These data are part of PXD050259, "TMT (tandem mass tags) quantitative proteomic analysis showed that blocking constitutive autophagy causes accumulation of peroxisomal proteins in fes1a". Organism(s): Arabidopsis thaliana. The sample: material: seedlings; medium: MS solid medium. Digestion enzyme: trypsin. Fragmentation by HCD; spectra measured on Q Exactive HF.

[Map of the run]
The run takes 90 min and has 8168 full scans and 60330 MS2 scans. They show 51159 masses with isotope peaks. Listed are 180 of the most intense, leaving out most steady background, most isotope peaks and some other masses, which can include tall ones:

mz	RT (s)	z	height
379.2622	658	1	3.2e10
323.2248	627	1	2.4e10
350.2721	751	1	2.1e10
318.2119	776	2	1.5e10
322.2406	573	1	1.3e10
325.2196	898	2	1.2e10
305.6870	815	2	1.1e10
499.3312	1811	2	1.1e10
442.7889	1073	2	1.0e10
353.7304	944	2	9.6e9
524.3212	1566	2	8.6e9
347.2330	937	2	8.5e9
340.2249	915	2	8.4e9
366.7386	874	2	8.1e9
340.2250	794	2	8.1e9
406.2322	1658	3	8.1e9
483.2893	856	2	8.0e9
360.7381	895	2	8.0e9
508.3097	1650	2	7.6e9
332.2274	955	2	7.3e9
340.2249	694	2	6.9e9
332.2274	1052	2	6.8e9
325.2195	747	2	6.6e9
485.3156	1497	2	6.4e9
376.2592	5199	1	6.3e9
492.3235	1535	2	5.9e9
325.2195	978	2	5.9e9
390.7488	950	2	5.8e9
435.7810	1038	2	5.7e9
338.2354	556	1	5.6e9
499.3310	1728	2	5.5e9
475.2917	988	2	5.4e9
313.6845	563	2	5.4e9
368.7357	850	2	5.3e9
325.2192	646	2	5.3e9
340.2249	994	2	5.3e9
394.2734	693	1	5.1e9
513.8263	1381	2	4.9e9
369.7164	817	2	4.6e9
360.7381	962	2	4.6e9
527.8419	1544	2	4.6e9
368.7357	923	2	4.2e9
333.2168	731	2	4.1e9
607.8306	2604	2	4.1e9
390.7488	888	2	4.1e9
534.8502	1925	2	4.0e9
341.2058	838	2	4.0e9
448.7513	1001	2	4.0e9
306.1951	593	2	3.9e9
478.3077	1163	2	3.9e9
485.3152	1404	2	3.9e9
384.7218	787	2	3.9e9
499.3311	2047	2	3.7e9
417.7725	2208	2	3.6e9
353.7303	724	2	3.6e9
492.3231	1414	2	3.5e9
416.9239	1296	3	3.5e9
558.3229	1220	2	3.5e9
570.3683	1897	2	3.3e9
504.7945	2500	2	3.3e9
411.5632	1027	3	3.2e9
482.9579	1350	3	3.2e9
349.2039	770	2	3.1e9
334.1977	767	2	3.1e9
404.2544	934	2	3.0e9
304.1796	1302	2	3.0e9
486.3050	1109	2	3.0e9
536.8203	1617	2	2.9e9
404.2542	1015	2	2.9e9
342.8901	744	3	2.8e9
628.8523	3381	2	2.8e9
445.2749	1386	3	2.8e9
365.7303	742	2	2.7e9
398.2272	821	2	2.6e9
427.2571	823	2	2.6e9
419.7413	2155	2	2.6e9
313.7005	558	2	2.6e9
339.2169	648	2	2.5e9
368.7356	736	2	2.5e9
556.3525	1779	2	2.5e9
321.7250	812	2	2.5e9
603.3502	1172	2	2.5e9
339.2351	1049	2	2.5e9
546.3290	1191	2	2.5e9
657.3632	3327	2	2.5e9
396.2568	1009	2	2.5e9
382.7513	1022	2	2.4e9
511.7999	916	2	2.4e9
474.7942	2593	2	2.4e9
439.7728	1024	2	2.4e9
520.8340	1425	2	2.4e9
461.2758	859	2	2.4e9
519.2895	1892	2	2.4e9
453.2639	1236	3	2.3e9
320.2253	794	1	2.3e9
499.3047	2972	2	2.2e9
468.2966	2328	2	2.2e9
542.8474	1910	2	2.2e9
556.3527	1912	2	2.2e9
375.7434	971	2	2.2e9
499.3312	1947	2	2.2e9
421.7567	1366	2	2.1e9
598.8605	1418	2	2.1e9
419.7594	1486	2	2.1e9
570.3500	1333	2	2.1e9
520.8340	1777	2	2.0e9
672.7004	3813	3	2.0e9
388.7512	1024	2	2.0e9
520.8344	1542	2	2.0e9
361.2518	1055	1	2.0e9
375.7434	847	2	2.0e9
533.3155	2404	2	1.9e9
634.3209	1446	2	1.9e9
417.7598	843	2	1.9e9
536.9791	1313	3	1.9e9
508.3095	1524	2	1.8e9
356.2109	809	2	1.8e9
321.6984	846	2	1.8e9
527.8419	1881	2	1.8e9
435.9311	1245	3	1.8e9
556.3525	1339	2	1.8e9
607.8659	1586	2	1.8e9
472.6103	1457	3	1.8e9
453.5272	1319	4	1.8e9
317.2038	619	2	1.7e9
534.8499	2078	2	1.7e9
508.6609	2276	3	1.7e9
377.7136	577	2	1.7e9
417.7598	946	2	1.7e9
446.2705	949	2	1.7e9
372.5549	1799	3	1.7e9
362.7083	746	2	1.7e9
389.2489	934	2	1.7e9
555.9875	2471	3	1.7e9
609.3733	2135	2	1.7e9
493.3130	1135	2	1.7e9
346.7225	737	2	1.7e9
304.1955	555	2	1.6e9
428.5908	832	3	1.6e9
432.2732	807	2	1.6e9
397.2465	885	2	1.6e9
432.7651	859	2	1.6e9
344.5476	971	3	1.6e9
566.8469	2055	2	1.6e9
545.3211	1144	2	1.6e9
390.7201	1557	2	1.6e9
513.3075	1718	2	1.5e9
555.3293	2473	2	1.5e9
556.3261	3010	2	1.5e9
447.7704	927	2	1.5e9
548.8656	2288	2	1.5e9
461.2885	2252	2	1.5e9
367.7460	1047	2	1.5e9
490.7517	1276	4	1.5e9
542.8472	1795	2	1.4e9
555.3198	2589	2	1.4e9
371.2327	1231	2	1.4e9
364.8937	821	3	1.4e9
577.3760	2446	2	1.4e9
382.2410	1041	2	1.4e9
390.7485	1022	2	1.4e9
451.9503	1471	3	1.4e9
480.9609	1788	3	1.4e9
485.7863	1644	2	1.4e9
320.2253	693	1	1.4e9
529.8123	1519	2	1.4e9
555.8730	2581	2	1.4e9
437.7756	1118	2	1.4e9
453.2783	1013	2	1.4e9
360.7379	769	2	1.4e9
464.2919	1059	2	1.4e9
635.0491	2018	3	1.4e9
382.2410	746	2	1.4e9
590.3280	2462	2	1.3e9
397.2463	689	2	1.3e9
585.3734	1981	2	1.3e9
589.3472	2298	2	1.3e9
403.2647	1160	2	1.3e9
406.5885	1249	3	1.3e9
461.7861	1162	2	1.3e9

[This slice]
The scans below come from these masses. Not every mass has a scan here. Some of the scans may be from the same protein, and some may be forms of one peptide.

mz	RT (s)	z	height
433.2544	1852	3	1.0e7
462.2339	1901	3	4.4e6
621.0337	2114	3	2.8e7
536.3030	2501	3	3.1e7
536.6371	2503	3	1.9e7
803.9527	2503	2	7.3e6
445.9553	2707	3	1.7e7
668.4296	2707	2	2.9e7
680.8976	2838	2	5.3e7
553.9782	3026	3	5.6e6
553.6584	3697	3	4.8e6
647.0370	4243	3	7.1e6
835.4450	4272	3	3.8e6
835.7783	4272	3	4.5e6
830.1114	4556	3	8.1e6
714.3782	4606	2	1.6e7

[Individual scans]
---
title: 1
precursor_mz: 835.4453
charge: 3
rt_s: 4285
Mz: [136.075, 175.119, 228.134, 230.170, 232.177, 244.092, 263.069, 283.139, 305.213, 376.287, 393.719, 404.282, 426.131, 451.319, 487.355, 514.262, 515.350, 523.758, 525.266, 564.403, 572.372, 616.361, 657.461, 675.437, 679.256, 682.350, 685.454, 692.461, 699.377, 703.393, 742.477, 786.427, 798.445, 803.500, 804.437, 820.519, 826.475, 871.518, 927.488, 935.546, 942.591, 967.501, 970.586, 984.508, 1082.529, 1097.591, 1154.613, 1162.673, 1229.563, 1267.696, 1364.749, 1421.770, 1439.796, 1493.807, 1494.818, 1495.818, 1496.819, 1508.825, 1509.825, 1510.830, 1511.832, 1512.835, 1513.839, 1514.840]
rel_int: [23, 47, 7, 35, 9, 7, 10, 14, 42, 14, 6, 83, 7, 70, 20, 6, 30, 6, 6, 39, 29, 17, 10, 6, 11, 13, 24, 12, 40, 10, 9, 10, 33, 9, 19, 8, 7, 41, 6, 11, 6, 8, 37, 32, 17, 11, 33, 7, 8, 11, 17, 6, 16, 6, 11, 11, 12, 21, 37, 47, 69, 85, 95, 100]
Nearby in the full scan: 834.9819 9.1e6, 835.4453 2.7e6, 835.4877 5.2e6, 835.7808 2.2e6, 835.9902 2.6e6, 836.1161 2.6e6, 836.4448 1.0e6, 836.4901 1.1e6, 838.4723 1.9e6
Leading candidate: (tmtpro)-VPDSTYDM(ox)IGGLDQQIK(tmtpro)
Confidence: 99%
Ions assigned:
  451.319 y1+
  564.403 y2+
  692.461 y3+
  820.519 y4+
  935.546 y5+
  1162.673 y8+
  404.282 b1+
  616.361 b3+
  703.393 b4+
  804.437 b5+
  967.501 b6+
  1082.529 b7+
  1229.563 b8+
  675.437 y3-NH3+
  803.500 y4-NH3+
  786.427 b5-H2O+
  376.287 a1+
  228.134 internal-IGG
  426.131 internal-YDM(ox)
  679.256 internal-PDSTYD
  136.075 imm Y
  305.213 tag ion

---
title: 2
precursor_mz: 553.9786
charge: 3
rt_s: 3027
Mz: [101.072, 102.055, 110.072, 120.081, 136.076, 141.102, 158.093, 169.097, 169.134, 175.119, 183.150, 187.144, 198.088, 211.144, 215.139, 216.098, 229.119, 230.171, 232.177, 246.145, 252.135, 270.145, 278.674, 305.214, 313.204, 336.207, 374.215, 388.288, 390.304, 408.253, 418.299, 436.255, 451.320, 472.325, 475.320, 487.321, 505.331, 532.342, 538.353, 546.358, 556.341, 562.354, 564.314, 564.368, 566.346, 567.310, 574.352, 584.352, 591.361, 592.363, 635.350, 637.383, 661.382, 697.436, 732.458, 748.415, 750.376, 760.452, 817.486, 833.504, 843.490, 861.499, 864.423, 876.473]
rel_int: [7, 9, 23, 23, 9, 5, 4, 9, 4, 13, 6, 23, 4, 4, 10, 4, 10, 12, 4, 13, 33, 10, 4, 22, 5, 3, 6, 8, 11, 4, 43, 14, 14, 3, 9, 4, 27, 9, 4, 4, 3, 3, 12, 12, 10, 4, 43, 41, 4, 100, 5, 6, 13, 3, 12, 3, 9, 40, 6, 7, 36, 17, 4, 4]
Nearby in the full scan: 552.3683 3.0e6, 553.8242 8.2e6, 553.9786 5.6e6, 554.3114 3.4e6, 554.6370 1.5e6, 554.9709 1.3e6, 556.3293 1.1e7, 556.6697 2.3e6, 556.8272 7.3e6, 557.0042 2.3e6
Leading candidate: (tmtpro)-MQADGRLPLAQR
Confidence: 85%
Ions assigned:
  175.119 y1+
  374.215 y3+
  584.352 y5+
  697.436 y6+
  436.255 b1+
  564.314 b2+
  635.350 b3+
  750.376 b4+
  158.093 y1-NH3+
  101.072 imm Q
  305.214 tag ion

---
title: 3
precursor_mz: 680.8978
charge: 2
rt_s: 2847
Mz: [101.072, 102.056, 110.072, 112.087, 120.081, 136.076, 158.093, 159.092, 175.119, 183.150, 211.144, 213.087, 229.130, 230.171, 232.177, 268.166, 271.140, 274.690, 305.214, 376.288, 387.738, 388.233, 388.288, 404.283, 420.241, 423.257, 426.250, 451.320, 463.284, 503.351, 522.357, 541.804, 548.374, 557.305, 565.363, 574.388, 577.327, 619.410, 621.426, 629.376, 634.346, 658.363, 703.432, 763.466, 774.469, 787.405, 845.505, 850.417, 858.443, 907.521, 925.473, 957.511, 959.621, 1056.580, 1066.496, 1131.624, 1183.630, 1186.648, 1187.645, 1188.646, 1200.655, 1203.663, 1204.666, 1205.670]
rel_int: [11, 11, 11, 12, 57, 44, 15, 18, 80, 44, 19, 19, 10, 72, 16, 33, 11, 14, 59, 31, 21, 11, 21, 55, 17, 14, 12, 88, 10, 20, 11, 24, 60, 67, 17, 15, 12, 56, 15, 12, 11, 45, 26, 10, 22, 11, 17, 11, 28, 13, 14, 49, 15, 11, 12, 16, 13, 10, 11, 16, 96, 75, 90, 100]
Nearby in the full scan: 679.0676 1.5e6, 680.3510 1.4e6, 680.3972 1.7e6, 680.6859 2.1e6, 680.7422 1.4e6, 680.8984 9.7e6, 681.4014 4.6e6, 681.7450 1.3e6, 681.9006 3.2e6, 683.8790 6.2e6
Leading candidate: (tmtpro)-VVAEAAQAAAR
Confidence: 99%
Ions assigned:
  175.119 y1+
  388.233 y4+
  658.363 y7+
  787.405 y8+
  858.443 y9+
  957.511 y10+
  404.283 b1+
  503.351 b2+
  574.388 b3+
  703.432 b4+
  774.469 b5+
  845.505 b6+
  158.093 y1-NH3+
  229.130 y2-NH3+
  376.288 a1+
  271.140 internal-AAQ
  101.072 imm Q
  102.056 imm E
  112.087 imm R-NH3
  305.214 tag ion
Probable second peptide in the scan: (tmtpro)-GTNGTDSEFYNPK(tmtpro) [z=3] - y1+ 451.320, b2+ 463.284, y2+ 548.374, b3+ 577.327, b4+ 634.346, b6+ 850.417, b8+ 1066.496

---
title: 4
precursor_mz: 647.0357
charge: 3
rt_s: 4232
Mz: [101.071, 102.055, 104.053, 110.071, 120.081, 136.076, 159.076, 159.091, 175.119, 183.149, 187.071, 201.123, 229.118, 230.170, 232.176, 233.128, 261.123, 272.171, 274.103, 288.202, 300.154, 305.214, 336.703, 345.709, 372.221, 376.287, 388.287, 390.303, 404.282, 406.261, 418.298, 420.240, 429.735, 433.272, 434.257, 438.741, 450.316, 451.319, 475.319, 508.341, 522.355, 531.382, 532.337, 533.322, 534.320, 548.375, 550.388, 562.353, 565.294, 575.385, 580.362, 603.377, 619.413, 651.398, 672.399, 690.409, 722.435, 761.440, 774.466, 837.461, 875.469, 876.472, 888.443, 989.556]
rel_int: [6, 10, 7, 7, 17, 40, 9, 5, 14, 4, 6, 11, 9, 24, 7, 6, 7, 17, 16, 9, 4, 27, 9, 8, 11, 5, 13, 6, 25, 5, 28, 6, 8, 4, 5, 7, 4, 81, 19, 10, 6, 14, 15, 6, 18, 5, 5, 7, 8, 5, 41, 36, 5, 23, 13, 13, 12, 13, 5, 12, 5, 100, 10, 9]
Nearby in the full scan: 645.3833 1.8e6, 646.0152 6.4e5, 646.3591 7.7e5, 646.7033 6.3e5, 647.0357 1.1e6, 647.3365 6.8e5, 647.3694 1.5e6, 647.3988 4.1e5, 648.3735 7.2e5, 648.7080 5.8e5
Leading candidate: (tmtpro)-VAGASADILDAAEK(tmtpro)
Confidence: 99%
Ions assigned:
  451.319 y1+
  580.362 y2+
  651.398 y3+
  722.435 y4+
  837.461 y5+
  404.282 b1+
  475.319 b2+
  532.337 b3+
  603.377 b4+
  690.409 b5+
  761.440 b6+
  876.472 b7+
  989.556 b8+
  562.353 y2-H2O+
  672.399 b5-H2O+
  376.287 a1+
  575.385 a4+
  159.076 internal-AS
  187.071 internal-AD
  201.123 internal-DI-CO
  229.118 internal-DI
  274.103 internal-SAD
  300.154 internal-ADI
  102.055 imm E
  305.214 tag ion

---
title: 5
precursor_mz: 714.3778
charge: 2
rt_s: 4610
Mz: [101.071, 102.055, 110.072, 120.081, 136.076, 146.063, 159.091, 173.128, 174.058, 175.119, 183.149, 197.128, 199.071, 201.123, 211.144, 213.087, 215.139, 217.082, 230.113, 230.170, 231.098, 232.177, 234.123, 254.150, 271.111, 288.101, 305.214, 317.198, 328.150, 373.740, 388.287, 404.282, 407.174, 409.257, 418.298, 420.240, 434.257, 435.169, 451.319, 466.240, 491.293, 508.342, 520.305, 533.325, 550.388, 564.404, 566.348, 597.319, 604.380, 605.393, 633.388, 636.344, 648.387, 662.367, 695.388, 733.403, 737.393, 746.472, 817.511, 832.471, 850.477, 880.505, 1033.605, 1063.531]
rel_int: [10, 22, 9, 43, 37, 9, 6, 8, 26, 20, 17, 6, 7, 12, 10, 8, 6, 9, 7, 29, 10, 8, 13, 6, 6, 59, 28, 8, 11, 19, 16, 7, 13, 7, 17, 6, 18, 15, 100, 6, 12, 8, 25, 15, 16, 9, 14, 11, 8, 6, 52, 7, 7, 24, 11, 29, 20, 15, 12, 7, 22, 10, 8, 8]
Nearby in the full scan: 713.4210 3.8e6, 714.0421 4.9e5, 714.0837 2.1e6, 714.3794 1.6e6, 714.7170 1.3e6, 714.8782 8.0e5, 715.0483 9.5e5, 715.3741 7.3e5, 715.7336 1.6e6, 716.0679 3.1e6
Leading candidate: (ac)-MNFISDQVK(tmtpro)
Confidence: 99%
Ions assigned:
  451.319 y1+
  550.388 y2+
  880.505 y5+
  174.058 b1+
  288.101 b2+
  435.169 b3+
  146.063 a1+
  407.174 a3+
  101.071 imm Q
  120.081 imm F
  305.214 tag ion

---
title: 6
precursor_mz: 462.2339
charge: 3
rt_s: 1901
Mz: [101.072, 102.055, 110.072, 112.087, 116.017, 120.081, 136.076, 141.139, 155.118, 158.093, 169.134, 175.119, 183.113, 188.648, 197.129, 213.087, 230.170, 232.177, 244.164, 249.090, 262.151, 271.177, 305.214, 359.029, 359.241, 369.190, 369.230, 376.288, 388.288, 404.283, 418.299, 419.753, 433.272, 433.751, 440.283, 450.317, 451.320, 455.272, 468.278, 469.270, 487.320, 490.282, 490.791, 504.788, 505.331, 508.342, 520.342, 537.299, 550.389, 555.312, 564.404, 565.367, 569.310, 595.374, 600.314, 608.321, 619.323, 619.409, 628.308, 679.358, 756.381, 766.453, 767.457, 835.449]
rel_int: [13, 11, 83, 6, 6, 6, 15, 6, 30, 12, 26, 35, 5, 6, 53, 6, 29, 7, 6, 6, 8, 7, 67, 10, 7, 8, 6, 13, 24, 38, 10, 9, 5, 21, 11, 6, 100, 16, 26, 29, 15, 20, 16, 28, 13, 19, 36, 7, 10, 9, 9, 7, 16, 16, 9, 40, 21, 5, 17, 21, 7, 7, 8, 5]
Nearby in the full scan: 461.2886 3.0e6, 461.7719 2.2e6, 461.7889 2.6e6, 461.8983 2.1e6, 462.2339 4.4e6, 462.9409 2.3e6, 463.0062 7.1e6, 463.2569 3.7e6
Leading candidate: (tmtpro)-YC(cam)HEMALR isolated at M+1
Confidence: 99%
Ions assigned:
  175.119 y1+
  359.241 y3+
  490.282 y4+
  619.323 y5+
  756.381 y6+
  468.278 b1+
  628.308 b2+
  158.093 y1-NH3+
  271.177 y2-NH3+
  440.283 a1+
  600.314 a2+
  102.055 imm E
  110.072 imm H
  112.087 imm R-NH3
  136.076 imm Y
  305.214 tag ion

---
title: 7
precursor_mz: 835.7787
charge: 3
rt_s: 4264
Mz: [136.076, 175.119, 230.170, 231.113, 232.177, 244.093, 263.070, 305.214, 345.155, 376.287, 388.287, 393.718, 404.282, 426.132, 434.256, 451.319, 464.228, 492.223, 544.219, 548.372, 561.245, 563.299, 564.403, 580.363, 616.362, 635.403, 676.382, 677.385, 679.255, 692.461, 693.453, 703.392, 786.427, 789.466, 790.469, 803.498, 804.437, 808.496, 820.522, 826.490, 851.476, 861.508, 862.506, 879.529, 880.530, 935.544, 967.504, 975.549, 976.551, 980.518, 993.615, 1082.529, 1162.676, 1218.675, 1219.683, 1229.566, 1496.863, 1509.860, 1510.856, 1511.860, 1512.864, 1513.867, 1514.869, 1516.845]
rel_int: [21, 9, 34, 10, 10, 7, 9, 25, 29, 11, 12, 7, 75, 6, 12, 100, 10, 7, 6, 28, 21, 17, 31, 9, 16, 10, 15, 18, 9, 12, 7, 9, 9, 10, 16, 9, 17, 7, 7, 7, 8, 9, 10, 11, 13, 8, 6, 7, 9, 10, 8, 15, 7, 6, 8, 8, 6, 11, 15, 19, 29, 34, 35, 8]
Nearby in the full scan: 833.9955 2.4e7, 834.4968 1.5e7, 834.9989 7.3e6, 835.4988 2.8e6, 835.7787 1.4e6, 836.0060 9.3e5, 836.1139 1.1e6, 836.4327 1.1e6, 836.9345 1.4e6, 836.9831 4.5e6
Leading candidate: (tmtpro)-VPDSTYDM(ox)IGGLDQQIK(tmtpro) isolated at M+1
Confidence: 99%
Ions assigned:
  451.319 y1+
  564.403 y2+
  692.461 y3+
  820.522 y4+
  935.544 y5+
  1162.676 y8+
  404.282 b1+
  616.362 b3+
  703.392 b4+
  804.437 b5+
  967.504 b6+
  1082.529 b7+
  1229.566 b8+
  803.498 y4-NH3+
  786.427 b5-H2O+
  376.287 a1+
  426.132 internal-YDM(ox)
  679.255 internal-PDSTYD
  136.076 imm Y
  305.214 tag ion

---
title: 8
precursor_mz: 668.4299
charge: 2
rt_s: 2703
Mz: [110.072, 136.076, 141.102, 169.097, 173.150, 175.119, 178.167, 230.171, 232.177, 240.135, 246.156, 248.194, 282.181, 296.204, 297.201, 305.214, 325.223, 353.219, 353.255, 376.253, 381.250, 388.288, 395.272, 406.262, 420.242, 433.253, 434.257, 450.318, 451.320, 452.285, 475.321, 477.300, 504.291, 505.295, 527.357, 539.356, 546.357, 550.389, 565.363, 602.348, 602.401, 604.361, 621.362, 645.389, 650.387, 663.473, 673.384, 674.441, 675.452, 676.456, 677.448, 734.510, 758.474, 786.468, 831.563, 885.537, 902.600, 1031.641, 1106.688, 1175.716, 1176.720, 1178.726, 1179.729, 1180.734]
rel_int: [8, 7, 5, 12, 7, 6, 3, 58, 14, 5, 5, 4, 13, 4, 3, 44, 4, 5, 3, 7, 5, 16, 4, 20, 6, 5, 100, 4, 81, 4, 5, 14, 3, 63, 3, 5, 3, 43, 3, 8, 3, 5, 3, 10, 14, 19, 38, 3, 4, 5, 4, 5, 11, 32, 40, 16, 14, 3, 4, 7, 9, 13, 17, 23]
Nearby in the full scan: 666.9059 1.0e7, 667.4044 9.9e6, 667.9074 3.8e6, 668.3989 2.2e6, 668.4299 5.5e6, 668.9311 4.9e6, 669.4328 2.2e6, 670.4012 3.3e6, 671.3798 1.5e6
Leading candidate: (tmtpro)-EAPAIVK(tmtpro)
Confidence: 99%
Ions assigned:
  451.320 y1+
  550.389 y2+
  663.473 y3+
  734.510 y4+
  831.563 y5+
  902.600 y6+
  434.257 b1+
  505.295 b2+
  602.348 b3+
  673.384 b4+
  786.468 b5+
  885.537 b6+
  406.262 a1+
  477.300 a2+
  645.389 a4+
  758.474 a5+
  141.102 internal-AP-CO
  169.097 internal-AP
  240.135 internal-APA
  282.181 internal-PAI
  353.219 internal-APAI
  381.250 internal-PAIV
  305.214 tag ion

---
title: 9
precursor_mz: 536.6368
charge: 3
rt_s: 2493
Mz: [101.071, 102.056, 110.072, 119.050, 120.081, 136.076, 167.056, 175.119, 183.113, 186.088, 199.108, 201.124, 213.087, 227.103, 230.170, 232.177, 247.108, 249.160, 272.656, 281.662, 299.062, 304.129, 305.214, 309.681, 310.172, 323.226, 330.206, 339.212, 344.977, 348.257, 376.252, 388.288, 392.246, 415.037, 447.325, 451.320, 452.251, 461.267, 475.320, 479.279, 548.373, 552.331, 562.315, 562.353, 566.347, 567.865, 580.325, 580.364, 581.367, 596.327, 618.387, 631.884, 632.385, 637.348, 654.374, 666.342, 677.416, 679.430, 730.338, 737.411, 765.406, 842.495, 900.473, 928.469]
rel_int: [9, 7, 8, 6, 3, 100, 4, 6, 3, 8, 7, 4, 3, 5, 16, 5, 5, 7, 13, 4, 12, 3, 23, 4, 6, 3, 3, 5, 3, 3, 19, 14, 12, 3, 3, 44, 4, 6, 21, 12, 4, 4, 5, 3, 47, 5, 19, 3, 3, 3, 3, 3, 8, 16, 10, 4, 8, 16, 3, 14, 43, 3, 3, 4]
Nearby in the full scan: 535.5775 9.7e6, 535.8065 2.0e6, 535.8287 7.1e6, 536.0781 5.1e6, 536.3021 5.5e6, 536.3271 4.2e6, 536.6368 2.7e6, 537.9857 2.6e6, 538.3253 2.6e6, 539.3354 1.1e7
Leading candidate: (tmtpro)-SSTGQYLDK(tmtpro) isolated at M+1
Confidence: 99%
Ions assigned:
  451.320 y1+
  566.347 y2+
  679.430 y3+
  842.495 y4+
  392.246 b1+
  479.279 b2+
  580.325 b3+
  637.348 b4+
  765.406 b5+
  928.469 b6+
  461.267 b2-H2O+
  562.315 b3-H2O+
  552.331 a3+
  737.411 a5+
  900.473 a6+
  186.088 internal-GQ
  101.071 imm Q
  136.076 imm Y
  305.214 tag ion

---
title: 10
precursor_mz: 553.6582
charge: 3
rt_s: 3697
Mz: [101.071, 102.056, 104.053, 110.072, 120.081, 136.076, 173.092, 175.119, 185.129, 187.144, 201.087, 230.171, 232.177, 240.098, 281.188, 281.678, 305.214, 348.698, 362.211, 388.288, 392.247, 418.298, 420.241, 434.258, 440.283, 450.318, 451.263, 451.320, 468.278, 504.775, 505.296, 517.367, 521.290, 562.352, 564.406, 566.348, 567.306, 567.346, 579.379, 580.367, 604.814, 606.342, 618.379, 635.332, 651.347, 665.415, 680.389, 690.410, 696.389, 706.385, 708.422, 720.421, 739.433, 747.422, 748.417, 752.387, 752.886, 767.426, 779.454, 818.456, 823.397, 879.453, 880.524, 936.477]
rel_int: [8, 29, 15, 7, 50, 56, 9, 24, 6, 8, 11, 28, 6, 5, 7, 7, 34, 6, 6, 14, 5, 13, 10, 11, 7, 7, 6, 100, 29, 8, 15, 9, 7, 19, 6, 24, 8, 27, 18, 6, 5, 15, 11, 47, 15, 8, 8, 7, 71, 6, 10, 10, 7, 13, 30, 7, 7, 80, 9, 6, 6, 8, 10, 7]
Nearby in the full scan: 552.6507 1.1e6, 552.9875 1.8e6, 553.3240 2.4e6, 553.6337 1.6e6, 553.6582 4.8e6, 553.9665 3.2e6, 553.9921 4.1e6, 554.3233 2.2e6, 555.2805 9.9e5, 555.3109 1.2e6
Leading candidate: (tmtpro)-YVEALAEQK(tmtpro)
Confidence: 99%
Ions assigned:
  451.320 y1+
  579.379 y2+
  708.422 y3+
  779.454 y4+
  468.278 b1+
  567.346 b2+
  696.389 b3+
  767.426 b4+
  562.352 y2-NH3+
  281.678 y2-NH3++
  690.410 y3-H2O+
  440.283 a1+
  739.433 a4+
  173.092 internal-EA-CO
  185.129 internal-AL
  201.087 internal-EA
  101.071 imm Q
  102.056 imm E
  136.076 imm Y
  305.214 tag ion

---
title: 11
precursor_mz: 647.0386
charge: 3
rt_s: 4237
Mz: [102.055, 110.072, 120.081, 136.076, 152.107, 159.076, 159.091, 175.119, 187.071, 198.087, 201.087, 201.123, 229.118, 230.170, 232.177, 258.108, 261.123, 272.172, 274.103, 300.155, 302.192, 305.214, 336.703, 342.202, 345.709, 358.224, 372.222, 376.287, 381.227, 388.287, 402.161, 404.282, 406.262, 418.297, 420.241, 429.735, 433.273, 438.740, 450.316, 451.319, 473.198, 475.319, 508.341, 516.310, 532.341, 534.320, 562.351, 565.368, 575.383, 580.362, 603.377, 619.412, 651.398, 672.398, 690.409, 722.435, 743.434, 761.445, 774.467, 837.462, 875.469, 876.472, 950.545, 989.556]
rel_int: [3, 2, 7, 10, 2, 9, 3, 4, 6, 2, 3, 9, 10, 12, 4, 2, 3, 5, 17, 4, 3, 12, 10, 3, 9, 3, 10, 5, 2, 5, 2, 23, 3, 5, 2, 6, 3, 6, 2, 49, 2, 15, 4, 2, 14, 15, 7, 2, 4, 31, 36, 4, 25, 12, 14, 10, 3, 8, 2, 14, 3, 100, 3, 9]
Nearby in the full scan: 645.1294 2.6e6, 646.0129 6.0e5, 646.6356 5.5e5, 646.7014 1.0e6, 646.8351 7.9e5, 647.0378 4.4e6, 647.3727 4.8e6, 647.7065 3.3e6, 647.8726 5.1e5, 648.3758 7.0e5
Same precursor as scan 4 and at about the same time. The peaks in common include scan 4's b6+, b7+, b8+, y1+, y2+, y3+, y4+ and y5+.
Leading candidate: (tmtpro)-VAGASADILDAAEK(tmtpro)
Confidence: 99%
Ions assigned:
  451.319 y1+
  580.362 y2+
  651.398 y3+
  722.435 y4+
  837.462 y5+
  950.545 y6+
  404.282 b1+
  475.319 b2+
  532.341 b3+
  603.377 b4+
  690.409 b5+
  761.445 b6+
  876.472 b7+
  989.556 b8+
  562.351 y2-H2O+
  672.398 b5-H2O+
  743.434 b6-H2O+
  376.287 a1+
  575.383 a4+
  159.076 internal-AS
  187.071 internal-AD
  201.087 internal-AE
  201.123 internal-DI-CO
  229.118 internal-DI
  258.108 internal-DAA
  274.103 internal-SAD
  300.155 internal-ADI
  342.202 internal-DIL
  102.055 imm E
  305.214 tag ion

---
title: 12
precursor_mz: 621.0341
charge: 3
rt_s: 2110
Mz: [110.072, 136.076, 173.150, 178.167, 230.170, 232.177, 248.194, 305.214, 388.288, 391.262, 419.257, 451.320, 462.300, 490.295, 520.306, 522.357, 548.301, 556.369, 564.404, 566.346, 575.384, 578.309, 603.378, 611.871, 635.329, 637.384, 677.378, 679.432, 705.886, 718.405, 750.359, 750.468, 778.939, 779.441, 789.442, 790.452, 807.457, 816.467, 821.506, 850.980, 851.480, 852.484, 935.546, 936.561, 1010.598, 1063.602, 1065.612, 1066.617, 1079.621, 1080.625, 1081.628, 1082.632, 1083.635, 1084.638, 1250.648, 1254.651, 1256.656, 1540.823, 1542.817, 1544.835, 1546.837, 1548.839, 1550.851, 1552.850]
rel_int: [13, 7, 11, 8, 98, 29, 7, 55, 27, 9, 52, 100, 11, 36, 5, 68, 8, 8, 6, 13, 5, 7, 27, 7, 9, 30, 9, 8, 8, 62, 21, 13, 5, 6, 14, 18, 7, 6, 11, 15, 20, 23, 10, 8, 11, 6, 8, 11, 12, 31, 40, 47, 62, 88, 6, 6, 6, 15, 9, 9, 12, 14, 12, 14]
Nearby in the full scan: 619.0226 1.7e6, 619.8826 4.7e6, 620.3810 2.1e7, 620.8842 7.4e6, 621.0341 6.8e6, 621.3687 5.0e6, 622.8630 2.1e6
Leading candidate: (tmtpro)-NESDK(tmtpro)LDK(tmtpro)
Confidence: 99%
Ions assigned:
  451.320 y1+
  566.346 y2+
  679.432 y3+
  556.369 y4++
  419.257 b1+
  548.301 b2+
  635.329 b3+
  750.359 b4+
  705.886 b7++
  391.262 a1+
  520.306 a2+
  305.214 tag ion

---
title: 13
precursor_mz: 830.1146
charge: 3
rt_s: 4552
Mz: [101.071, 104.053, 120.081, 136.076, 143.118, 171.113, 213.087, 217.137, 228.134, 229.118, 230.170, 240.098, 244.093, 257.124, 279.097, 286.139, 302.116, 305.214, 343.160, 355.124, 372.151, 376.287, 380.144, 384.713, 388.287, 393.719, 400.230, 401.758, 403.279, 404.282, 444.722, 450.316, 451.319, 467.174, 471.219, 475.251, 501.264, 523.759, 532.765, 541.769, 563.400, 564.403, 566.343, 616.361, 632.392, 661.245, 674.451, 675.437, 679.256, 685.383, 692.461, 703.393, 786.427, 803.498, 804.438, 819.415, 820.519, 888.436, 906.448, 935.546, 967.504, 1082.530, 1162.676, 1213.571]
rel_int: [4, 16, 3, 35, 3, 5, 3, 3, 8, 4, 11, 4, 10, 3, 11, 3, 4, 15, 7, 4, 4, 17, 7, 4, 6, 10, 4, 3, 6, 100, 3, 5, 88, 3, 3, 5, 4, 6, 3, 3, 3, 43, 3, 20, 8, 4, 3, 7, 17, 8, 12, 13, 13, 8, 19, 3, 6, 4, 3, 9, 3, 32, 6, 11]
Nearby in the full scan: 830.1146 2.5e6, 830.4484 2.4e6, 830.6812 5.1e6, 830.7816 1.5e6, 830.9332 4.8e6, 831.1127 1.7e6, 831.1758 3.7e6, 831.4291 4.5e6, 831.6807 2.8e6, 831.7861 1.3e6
Against scan 1, this peptide measures about 15.99 Da lighter. Shared peaks include scan 1's b6+, b7+, y1+, y2+, y3+, y4+, y5+ and y8+. Shifted by that mass: scan 1's b8+ to 1213.571.
Leading candidate: (tmtpro)-VPDSTYDMIGGLDQQIK(tmtpro)
Confidence: 99%
Ions assigned:
  451.319 y1+
  564.403 y2+
  692.461 y3+
  820.519 y4+
  935.546 y5+
  1162.676 y8+
  404.282 b1+
  616.361 b3+
  703.393 b4+
  804.438 b5+
  967.504 b6+
  1082.530 b7+
  1213.571 b8+
  674.451 y3-H2O+
  675.437 y3-NH3+
  803.498 y4-NH3+
  685.383 b4-H2O+
  786.427 b5-H2O+
  376.287 a1+
  143.118 internal-IG-CO
  171.113 internal-IG
  213.087 internal-PD
  228.134 internal-IGG
  229.118 internal-LD
  244.093 internal-DQ
  257.124 internal-QQ
  279.097 internal-YD
  286.139 internal-GLD
  343.160 internal-GGLD
  372.151 internal-DQQ
  380.144 internal-TYD
  467.174 internal-DSTY
  679.256 internal-PDSTYD
  101.071 imm Q
  104.053 imm M
  136.076 imm Y
  305.214 tag ion

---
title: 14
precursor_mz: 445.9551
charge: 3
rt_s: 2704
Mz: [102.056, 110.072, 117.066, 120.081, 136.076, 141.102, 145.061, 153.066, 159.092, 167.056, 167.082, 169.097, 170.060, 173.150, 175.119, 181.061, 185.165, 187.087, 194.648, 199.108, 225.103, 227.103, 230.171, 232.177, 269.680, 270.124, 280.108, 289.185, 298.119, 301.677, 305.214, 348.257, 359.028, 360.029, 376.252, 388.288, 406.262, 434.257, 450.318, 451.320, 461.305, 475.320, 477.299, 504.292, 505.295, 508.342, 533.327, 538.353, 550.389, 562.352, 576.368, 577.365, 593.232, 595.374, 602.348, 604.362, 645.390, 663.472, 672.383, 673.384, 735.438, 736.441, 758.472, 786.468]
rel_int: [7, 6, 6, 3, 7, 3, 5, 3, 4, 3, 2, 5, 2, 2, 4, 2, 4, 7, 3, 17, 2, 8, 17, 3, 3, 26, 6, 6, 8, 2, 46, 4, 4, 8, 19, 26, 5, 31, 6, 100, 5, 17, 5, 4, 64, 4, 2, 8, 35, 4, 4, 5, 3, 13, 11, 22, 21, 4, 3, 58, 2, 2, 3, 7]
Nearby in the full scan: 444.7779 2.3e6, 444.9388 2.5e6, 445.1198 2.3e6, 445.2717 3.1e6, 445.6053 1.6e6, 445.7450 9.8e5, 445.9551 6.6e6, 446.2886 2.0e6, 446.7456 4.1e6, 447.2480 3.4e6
The same neutral mass as scan 8, at another charge and at about the same time. Shared peaks include that scan's b1+, b2+, b3+, b4+, b5+, y1+, y2+ and y3+.
Leading candidate: (tmtpro)-EAPAIVK(tmtpro)
Confidence: 99%
Ions assigned:
  451.320 y1+
  550.389 y2+
  663.472 y3+
  434.257 b1+
  505.295 b2+
  602.348 b3+
  673.384 b4+
  786.468 b5+
  406.262 a1+
  477.299 a2+
  645.390 a4+
  758.472 a5+
  141.102 internal-AP-CO
  169.097 internal-AP
  102.056 imm E
  305.214 tag ion

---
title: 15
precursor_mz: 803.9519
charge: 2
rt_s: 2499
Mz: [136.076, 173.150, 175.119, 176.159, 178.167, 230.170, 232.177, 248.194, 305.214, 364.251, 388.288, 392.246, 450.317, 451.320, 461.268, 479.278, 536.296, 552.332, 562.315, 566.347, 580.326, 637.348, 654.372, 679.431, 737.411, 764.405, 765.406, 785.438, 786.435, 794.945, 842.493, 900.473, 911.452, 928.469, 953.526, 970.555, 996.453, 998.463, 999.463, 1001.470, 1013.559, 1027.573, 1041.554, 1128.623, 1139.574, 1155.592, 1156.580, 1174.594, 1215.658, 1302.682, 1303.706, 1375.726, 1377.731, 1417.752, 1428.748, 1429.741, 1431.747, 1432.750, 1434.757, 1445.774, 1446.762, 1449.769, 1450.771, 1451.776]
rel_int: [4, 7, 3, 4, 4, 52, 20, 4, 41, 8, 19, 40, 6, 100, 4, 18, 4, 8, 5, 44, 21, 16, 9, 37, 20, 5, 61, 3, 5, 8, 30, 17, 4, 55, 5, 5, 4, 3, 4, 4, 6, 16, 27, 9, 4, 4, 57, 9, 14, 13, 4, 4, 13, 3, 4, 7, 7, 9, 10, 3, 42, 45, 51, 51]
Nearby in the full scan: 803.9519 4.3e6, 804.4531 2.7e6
Leading candidate: (tmtpro)-SSTGQYLDK(tmtpro)
Confidence: 99%
Ions assigned:
  451.320 y1+
  566.347 y2+
  679.431 y3+
  842.493 y4+
  970.555 y5+
  1027.573 y6+
  1128.623 y7+
  1215.658 y8+
  392.246 b1+
  479.278 b2+
  580.326 b3+
  637.348 b4+
  765.406 b5+
  928.469 b6+
  1041.554 b7+
  1156.580 b8+
  953.526 y5-NH3+
  461.268 b2-H2O+
  562.315 b3-H2O+
  364.251 a1+
  552.332 a3+
  737.411 a5+
  900.473 a6+
  1013.559 a7+
  794.945 parent-H2O++
  136.076 imm Y
  305.214 tag ion

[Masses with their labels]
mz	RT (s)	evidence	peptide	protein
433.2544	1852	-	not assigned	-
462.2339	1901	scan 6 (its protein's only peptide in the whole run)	(tmtpro)-YC(cam)HEMALR isolated at M+1	At5g15810 (or a close relative) (rests on one peptide)
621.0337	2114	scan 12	(tmtpro)-NESDK(tmtpro)LDK(tmtpro)	At1g13930
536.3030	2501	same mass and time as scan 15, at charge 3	(tmtpro)-SSTGQYLDK(tmtpro)	At1g13930
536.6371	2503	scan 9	(tmtpro)-SSTGQYLDK(tmtpro) isolated at M+1	At1g13930
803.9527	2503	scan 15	(tmtpro)-SSTGQYLDK(tmtpro)	At1g13930
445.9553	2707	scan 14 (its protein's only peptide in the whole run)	(tmtpro)-EAPAIVK(tmtpro)	COX5B-1 (rests on one peptide)
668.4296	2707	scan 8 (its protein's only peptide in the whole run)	(tmtpro)-EAPAIVK(tmtpro)	COX5B-1 (rests on one peptide)
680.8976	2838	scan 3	(tmtpro)-VVAEAAQAAAR	At1g13930
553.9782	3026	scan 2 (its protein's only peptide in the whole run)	(tmtpro)-MQADGRLPLAQR	PUMP4 (rests on one peptide)
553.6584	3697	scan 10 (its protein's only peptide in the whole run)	(tmtpro)-YVEALAEQK(tmtpro)	F21D18.7 (Q9LNH3) (rests on one peptide)
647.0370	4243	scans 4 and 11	(tmtpro)-VAGASADILDAAEK(tmtpro)	At1g13930
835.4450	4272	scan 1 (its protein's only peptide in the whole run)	(tmtpro)-VPDSTYDM(ox)IGGLDQQIK(tmtpro)	RPT6B (or a close relative) (rests on one peptide)
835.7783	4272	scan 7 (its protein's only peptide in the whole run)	(tmtpro)-VPDSTYDM(ox)IGGLDQQIK(tmtpro) isolated at M+1	RPT6B (or a close relative) (rests on one peptide)
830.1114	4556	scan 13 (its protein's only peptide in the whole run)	(tmtpro)-VPDSTYDMIGGLDQQIK(tmtpro)	RPT6B (or a close relative) (rests on one peptide)
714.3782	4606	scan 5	(ac)-MNFISDQVK(tmtpro)	At1g13930

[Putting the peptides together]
- Scans 3, 4, 5, 9, 11, 12 and 15: 5 peptides of Nodulin-related protein 2 (At1g13930, Q9XI93). These scans cover residues 1-9, 46-64, 67-80 and 88-96 of its 155 residues.